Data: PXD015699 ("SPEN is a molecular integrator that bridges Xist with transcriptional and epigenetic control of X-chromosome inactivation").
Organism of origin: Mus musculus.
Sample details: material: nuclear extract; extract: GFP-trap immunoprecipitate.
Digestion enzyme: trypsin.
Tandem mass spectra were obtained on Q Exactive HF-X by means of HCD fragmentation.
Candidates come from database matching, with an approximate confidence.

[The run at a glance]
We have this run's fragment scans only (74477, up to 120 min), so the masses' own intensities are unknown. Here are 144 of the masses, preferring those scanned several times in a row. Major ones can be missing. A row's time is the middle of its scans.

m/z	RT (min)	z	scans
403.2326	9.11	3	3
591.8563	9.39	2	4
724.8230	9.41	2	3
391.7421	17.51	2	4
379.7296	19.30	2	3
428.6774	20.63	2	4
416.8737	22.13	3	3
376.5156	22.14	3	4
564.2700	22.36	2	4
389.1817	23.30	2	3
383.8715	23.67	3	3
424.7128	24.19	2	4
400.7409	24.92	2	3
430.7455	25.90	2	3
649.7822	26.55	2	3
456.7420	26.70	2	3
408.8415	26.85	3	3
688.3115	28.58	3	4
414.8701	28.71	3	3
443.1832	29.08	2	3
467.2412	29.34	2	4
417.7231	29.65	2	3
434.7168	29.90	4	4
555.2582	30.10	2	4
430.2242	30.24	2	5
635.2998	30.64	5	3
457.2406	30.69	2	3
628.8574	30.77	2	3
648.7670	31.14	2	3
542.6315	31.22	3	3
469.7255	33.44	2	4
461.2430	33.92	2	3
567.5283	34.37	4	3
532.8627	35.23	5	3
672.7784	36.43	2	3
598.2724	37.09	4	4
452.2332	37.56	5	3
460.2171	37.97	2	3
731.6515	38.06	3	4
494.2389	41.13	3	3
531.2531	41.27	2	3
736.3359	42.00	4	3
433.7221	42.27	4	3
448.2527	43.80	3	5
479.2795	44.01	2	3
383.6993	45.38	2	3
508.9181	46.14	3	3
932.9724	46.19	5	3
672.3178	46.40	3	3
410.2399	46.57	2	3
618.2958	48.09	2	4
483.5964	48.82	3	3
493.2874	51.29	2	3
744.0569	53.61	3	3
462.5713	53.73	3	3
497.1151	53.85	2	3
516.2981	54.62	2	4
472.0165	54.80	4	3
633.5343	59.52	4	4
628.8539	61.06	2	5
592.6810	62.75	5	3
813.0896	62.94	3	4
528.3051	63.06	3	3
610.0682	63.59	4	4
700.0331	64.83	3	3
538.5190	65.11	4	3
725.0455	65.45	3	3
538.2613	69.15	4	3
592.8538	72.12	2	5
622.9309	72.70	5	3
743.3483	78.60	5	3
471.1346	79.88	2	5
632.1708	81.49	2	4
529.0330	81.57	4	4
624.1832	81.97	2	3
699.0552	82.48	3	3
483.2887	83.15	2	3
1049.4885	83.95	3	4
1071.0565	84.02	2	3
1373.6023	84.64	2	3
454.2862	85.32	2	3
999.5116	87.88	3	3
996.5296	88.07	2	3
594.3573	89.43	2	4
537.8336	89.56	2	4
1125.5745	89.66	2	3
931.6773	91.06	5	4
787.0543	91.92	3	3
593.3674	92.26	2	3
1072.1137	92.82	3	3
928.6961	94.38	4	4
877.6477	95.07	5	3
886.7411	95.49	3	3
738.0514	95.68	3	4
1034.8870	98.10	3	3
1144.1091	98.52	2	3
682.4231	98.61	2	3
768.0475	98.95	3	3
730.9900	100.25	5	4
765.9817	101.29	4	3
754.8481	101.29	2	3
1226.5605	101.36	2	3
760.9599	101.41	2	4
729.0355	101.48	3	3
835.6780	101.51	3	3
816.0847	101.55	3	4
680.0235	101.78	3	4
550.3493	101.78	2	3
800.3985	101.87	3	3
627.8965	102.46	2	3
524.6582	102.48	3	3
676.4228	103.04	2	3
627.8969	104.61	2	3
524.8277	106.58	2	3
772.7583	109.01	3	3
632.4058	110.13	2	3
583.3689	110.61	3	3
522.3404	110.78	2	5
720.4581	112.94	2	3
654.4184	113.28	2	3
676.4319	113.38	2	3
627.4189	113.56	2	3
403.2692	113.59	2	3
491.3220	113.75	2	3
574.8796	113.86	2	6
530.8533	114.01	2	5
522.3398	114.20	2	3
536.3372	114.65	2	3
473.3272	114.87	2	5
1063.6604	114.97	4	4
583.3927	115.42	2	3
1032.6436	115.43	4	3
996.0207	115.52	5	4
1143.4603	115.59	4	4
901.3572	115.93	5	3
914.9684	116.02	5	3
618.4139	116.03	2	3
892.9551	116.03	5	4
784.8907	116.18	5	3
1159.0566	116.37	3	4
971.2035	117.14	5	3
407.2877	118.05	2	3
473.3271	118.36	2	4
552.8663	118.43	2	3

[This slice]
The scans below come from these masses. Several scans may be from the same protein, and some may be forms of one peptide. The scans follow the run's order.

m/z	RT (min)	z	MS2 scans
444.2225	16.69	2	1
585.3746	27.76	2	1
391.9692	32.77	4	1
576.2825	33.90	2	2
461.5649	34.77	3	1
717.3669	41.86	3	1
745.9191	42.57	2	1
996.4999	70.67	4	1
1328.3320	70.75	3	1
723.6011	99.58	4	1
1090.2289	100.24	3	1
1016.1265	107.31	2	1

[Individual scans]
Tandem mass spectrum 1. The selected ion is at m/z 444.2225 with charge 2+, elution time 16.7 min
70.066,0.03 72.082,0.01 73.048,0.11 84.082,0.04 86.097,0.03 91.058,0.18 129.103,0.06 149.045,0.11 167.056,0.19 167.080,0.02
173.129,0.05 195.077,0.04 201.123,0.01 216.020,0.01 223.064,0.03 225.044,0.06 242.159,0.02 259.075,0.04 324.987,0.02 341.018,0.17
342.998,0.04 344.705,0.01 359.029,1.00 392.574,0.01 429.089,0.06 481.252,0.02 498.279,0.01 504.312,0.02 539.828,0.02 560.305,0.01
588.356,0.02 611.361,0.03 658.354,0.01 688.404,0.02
Matches:
1. EM[Oxidation]LQQSK[Label:13C(6)15N(2)]: 65%
Assigned peaks: 242.16 (y2+) | 498.28 (y4+) | 611.36 (y5+) | 481.25 (y4-NH3+) | 259.08 (b2-H2O+) | 86.10 (imm(L/I))

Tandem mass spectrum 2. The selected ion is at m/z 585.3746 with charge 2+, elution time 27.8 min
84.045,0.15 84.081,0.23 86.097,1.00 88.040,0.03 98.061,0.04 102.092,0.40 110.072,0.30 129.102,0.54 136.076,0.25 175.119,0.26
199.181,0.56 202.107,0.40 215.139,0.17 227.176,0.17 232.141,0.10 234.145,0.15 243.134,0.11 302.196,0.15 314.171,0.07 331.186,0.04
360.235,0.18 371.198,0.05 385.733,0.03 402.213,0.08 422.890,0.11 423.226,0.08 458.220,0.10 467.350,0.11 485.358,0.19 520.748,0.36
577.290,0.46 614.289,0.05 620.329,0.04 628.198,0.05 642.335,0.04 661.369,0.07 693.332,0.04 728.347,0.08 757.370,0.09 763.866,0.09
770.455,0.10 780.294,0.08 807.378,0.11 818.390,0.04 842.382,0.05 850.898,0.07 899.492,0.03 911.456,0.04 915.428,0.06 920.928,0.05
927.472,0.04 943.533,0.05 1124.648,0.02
Matches: unknown

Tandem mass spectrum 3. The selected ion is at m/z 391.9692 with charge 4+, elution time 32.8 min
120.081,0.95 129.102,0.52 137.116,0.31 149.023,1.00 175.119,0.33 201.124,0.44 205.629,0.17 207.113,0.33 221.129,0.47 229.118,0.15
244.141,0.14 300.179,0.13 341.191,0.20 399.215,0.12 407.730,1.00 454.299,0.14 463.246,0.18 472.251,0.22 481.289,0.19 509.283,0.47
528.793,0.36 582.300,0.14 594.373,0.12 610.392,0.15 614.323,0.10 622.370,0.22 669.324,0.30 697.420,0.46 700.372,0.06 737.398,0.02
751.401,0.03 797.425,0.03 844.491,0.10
Matches:
1. SRPPALEPERSLGR: 90%
Assigned peaks: 175.12 (y1+) | 407.73 (y7++) | 472.25 (y8++) | 528.79 (y9++) | 244.14 (b2+) | 341.19 (b3+) | 509.28 (b5+) | 622.37 (b6+) | 700.37 (y6-NH3+) | 797.43 (y7-NH3+) | 399.22 (y7-NH3++) | 463.25 (y8-H2O++) | 481.29 (a5+) | 594.37 (a6+)

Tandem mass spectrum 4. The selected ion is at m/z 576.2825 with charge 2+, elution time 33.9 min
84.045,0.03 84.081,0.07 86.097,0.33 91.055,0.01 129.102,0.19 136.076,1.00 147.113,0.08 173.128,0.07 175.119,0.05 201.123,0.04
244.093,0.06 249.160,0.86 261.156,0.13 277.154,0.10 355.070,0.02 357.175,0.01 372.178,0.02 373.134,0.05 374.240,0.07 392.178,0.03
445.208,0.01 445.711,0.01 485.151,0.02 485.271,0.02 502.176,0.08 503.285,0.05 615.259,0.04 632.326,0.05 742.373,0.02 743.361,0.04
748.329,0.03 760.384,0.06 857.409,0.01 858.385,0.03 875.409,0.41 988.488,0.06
Matches:
1. YIDQEELNK: 99%
Assigned peaks: 147.11 (y1+) | 261.16 (y2+) | 374.24 (y3+) | 503.29 (y4+) | 632.33 (y5+) | 760.38 (y6+) | 875.41 (y7+) | 988.49 (y8+) | 277.15 (b2+) | 392.18 (b3+) | 129.10 (y1-H2O+) | 485.27 (y4-H2O+) | 742.37 (y6-H2O+) | 743.36 (y6-NH3+) | 372.18 (y6-NH3++) | 858.39 (y7-NH3+) | 249.16 (a2+) | 244.09 (DQ internal) | 357.18 (IDQ internal) | 373.13 (DQE internal) | 502.18 (DQEE internal) | 84.05 (imm(E-H2O)) | 84.08 (imm(K-NH3)) | 86.10 (imm(L/I)) | 136.08 (imm(Y))

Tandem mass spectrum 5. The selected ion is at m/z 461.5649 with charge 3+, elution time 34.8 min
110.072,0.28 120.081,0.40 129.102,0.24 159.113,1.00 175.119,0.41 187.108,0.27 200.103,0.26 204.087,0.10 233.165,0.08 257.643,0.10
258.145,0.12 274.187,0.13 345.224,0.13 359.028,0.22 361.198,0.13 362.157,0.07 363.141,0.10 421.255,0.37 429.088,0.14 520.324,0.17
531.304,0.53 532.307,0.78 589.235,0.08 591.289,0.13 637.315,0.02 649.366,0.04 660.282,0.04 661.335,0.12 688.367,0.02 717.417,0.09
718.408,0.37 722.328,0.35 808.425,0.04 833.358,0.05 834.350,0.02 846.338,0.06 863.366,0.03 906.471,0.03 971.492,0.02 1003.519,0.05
Matches:
1. QNHPEAGEVFVR: 99%
Assigned peaks: 175.12 (y1+) | 274.19 (y2+) | 421.26 (y3+) | 520.32 (y4+) | 649.37 (y5+) | 906.47 (y8+) | 1003.52 (y9+) | 863.37 (b8+) | 362.16 (b3-H2O+) | 363.14 (b3-NH3+) | 589.24 (b5-NH3+) | 846.34 (b8-NH3+) | 110.07 (imm(H)) | 120.08 (imm(F))

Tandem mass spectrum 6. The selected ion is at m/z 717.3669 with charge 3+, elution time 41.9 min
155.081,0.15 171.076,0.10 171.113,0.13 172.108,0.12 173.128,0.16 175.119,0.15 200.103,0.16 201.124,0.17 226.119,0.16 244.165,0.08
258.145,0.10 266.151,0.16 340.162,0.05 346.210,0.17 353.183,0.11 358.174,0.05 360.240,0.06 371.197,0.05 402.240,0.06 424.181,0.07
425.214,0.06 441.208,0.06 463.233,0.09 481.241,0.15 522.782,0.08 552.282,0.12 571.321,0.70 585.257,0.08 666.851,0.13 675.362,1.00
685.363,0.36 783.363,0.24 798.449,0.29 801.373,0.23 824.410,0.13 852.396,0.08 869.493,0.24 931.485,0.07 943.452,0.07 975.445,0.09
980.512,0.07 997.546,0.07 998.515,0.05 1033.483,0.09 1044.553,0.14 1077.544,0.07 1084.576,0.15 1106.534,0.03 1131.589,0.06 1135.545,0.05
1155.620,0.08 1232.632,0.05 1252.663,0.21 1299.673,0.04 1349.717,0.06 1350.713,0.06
Matches:
1. QAASTSGPTPPASQALNPQAQK: 99%
Assigned peaks: 346.21 (y3+) | 571.32 (y5+) | 685.36 (y6+) | 798.45 (y7+) | 869.49 (y8+) | 997.55 (y9+) | 1084.58 (y10+) | 1155.62 (y11+) | 1252.66 (y12+) | 1349.72 (y13+) | 675.36 (y13++) | 200.10 (b2+) | 358.17 (b4+) | 801.37 (b9+) | 258.15 (y2-NH3+) | 980.51 (y9-NH3+) | 666.85 (y13-NH3++) | 931.49 (y19-H2O++) | 340.16 (b4-H2O+) | 441.21 (b5-H2O+) | 585.26 (b7-H2O+) | 783.36 (b9-H2O+) | 1135.55 (b13-H2O+) | 172.11 (a2+) | 155.08 (GP internal) | 226.12 (PQ internal) | 266.15 (PPA internal) | 353.18 (GPTP internal) | 425.21 (PQAQ internal) | 481.24 (PPASQ internal) | 552.28 (PPASQA internal) | 1350.71 (y13+ isotope)

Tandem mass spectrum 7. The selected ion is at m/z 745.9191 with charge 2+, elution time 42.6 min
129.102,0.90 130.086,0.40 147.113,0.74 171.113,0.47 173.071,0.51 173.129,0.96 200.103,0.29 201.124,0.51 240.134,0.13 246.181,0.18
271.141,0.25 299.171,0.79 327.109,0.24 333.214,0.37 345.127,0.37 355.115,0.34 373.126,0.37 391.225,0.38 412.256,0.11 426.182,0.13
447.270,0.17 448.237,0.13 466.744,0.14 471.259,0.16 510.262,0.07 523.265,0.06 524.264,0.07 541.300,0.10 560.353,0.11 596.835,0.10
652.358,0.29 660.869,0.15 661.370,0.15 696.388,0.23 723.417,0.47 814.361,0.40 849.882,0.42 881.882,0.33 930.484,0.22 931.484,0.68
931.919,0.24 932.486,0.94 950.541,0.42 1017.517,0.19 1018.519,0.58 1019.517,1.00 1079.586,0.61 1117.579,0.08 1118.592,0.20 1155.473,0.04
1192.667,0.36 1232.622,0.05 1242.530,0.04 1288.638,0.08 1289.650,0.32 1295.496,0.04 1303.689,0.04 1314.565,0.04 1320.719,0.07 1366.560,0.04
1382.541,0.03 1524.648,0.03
Matches:
1. VAQLEQVYIRGSK: 99%
Assigned peaks: 147.11 (y1+) | 447.27 (y4+) | 560.35 (y5+) | 723.42 (y6+) | 950.54 (y8+) | 1079.59 (y9+) | 1192.67 (y10+) | 596.84 (y10++) | 1320.72 (y11+) | 660.87 (y11++) | 696.39 (y12++) | 171.11 (b2+) | 299.17 (b3+) | 412.26 (b4+) | 541.30 (b5+) | 931.48 (b8+) | 129.10 (y1-H2O+) | 130.09 (y1-NH3+) | 1303.69 (y11-NH3+) | 652.36 (y11-NH3++) | 661.37 (y11++ isotope)

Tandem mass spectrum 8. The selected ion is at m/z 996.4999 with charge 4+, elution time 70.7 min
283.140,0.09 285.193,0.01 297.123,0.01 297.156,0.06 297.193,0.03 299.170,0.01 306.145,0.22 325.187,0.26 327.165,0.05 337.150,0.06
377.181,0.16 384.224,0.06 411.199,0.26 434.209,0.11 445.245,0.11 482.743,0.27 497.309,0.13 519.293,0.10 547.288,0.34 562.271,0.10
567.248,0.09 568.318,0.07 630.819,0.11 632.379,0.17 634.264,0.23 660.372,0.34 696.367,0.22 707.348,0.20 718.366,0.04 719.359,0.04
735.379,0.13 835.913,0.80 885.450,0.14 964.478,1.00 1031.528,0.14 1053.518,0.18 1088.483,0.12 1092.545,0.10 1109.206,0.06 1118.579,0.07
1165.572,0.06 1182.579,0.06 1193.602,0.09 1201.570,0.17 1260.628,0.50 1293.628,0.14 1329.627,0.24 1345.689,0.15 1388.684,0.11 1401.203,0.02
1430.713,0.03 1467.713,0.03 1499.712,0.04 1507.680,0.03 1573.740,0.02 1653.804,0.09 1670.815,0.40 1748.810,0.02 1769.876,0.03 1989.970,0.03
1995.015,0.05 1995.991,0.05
Matches:
1. AYAALGLPYMNQPQTQLQPQVPGQQPAQPPAHQQMR: 90%
Assigned peaks: 562.27 (y4+) | 964.48 (y8+) | 482.74 (y8++) | 1092.55 (y9+) | 1260.63 (y11+) | 630.82 (y11++) | 1388.68 (y12+) | 1670.82 (y15+) | 835.91 (y15++) | 1769.88 (y16+) | 885.45 (y16++) | 1995.02 (y18+) | 1118.58 (y20++) | 1345.69 (y24++) | 306.15 (b3+) | 377.18 (b4+) | 547.29 (b6+) | 660.37 (b7+) | 1165.57 (b11+) | 1293.63 (b12+) | 1499.71 (y13-NH3+) | 1653.80 (y15-NH3+) | 1053.52 (y19-NH3++) | 1401.20 (y25-NH3++) | 519.29 (a6+) | 632.38 (a7+) | 283.14 (PGQ internal) | 297.16 (QPA internal) | 325.19 (PQV internal) | 327.17 (PQT internal) | 411.20 (PGQQ internal) | 634.26 (PYMNQ internal) | 696.37 (PQTQLQ internal)

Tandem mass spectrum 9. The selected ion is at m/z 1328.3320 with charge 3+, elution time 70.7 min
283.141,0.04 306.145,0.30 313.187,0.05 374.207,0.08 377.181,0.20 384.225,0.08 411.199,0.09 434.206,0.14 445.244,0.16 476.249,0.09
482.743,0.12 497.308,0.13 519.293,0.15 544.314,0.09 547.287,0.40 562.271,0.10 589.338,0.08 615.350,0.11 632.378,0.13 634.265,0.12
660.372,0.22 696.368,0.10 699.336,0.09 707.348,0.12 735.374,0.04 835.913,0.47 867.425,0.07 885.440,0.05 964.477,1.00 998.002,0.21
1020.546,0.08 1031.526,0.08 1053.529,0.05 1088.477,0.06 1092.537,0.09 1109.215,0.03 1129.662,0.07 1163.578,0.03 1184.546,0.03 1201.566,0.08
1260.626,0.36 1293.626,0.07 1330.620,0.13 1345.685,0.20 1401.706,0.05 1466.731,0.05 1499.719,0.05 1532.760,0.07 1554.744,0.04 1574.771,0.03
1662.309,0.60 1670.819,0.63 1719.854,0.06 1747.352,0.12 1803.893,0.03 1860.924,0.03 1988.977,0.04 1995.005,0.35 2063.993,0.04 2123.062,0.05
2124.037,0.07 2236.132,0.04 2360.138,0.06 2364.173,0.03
Same neutral mass as scan 8, in a different charge state and at about the same time. Shared peaks include that scan's y8++, y9+, y11+, y15+, y15++, y16++, y18+ and y24++.
Matches:
1. AYAALGLPYMNQPQTQLQPQVPGQQPAQPPAHQQMR: 99%
Assigned peaks: 562.27 (y4+) | 699.34 (y5+) | 867.43 (y7+) | 964.48 (y8+) | 482.74 (y8++) | 1092.54 (y9+) | 1163.58 (y10+) | 1260.63 (y11+) | 1670.82 (y15+) | 835.91 (y15++) | 885.44 (y16++) | 1995.01 (y18+) | 998.00 (y18++) | 2123.06 (y19+) | 2236.13 (y20+) | 2364.17 (y21+) | 1345.69 (y24++) | 1466.73 (y26++) | 1662.31 (y29++) | 1747.35 (y31++) | 1803.89 (y32++) | 306.15 (b3+) | 377.18 (b4+) | 547.29 (b6+) | 660.37 (b7+) | 1293.63 (b12+) | 1860.92 (b17+) | 1988.98 (b18+) | 1499.72 (y13-NH3+) | 1053.53 (y19-NH3++) | 519.29 (a6+) | 632.38 (a7+) | 283.14 (PGQ internal) | 313.19 (AALG internal) | 374.21 (LPY internal) | 411.20 (PGQQ internal) | 634.27 (PYMNQ internal) | 696.37 (PQTQLQ internal)

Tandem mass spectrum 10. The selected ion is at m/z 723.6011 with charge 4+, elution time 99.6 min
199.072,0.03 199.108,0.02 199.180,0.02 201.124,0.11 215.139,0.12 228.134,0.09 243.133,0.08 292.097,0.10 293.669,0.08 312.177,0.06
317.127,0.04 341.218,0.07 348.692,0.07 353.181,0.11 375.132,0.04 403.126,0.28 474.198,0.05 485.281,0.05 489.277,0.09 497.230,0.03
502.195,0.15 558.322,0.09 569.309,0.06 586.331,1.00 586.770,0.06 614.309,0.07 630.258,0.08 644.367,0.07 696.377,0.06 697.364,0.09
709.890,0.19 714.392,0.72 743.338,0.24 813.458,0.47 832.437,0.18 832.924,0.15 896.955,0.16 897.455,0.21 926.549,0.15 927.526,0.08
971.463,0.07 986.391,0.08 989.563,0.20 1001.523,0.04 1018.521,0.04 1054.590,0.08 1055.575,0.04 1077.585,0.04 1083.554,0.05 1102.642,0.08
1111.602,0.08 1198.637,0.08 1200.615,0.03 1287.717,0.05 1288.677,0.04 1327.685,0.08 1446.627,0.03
Matches:
1. ELQENQDEIENMMNAIFKGVFVHR: 90%
Assigned peaks: 312.18 (y2+) | 558.32 (y4+) | 714.39 (y6+) | 989.56 (y8+) | 1102.64 (y9+) | 1287.72 (y11+) | 644.37 (y11++) | 709.89 (y12++) | 832.44 (y14++) | 896.96 (y15++) | 243.13 (b2+) | 986.39 (b8+) | 697.36 (y6-NH3+) | 353.18 (b3-H2O+) | 215.14 (a2+) | 317.13 (MNA internal) | 375.13 (ENM internal) | 897.46 (y15++ isotope)

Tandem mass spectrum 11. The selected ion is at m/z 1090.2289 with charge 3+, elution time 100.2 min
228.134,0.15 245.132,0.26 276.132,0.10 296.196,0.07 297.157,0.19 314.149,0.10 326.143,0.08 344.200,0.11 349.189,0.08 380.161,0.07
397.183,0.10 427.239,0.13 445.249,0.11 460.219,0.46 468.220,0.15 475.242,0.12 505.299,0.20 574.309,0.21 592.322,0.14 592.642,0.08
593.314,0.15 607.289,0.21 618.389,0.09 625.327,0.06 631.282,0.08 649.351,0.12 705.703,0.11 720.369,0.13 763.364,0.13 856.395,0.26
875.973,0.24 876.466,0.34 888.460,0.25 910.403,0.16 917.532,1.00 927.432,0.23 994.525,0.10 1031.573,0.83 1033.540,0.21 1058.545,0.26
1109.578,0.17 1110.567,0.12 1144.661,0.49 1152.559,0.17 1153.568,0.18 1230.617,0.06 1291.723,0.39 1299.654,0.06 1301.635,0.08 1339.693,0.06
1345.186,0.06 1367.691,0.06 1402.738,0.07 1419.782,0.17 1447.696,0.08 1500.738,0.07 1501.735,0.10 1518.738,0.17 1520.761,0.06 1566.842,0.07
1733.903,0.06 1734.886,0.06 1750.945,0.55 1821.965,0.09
Matches:
1. MLVTFPAQYPNNAAPSFQFINPTTITSAVK: 99%
Assigned peaks: 505.30 (y5+) | 618.39 (y6+) | 917.53 (y9+) | 1031.57 (y10+) | 1144.66 (y11+) | 1291.72 (y12+) | 1419.78 (y13+) | 1566.84 (y14+) | 1750.95 (y16+) | 875.97 (y16++) | 1821.97 (y17+) | 1109.58 (y21++) | 245.13 (b2+) | 344.20 (b3+) | 445.25 (b4+) | 592.32 (b5+) | 888.46 (b8+) | 1447.70 (b13+) | 1518.74 (b14+) | 1402.74 (y13-NH3+) | 1733.90 (y16-NH3+) | 427.24 (b4-H2O+) | 574.31 (b5-H2O+) | 1500.74 (b14-H2O+) | 1501.74 (b14-NH3+) | 228.13 (IN internal) | 276.13 (FQ internal) | 297.16 (PAQ internal) | 397.18 (PNNA internal) | 460.22 (PAQY internal) | 468.22 (PNNAA internal) | 607.29 (PSFQF internal) | 720.37 (PSFQFI internal)

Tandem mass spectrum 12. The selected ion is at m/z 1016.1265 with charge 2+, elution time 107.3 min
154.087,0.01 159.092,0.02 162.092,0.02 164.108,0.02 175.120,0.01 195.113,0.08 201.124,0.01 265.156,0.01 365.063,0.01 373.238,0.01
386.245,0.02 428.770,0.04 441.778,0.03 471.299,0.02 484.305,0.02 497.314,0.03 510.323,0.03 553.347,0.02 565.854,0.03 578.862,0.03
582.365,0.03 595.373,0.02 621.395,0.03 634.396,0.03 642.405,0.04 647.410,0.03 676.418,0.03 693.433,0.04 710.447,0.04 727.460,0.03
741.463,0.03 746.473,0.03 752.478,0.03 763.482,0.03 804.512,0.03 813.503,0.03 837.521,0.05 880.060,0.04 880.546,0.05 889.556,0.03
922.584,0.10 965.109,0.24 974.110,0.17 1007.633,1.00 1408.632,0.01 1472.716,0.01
Matches: no reliable match

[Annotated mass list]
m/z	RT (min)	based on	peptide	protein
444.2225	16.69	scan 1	EM[Oxidation]LQQSK[Label:13C(6)15N(2)] (uncertain)	Hsp90aa1 (or a close relative), if the peptide is right
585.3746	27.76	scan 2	unassigned	-
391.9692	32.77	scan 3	SRPPALEPERSLGR	Pcgf6
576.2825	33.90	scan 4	YIDQEELNK	Hsp90aa1 (or a close relative)
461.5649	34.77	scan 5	QNHPEAGEVFVR	Crebbp
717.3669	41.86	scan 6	QAASTSGPTPPASQALNPQAQK	Crebbp
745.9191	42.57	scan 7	VAQLEQVYIRGSK	Snrpd3
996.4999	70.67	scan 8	AYAALGLPYMNQPQTQLQPQVPGQQPAQPPAHQQMR	Crebbp
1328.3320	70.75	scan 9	AYAALGLPYMNQPQTQLQPQVPGQQPAQPPAHQQMR	Crebbp
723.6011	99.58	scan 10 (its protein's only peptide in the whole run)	ELQENQDEIENMMNAIFKGVFVHR	Stag2 (rests on one peptide)
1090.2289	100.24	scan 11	MLVTFPAQYPNNAAPSFQFINPTTITSAVK	Wdr59
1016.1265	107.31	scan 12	unassigned	-

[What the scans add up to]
- Scans 5, 6, 8 and 9: 3 peptides of Histone lysine acetyltransferase CREBBP (Crebbp, P45481). These scans cover residues 135-156, 483-518 and 1350-1361 of its 2441 residues.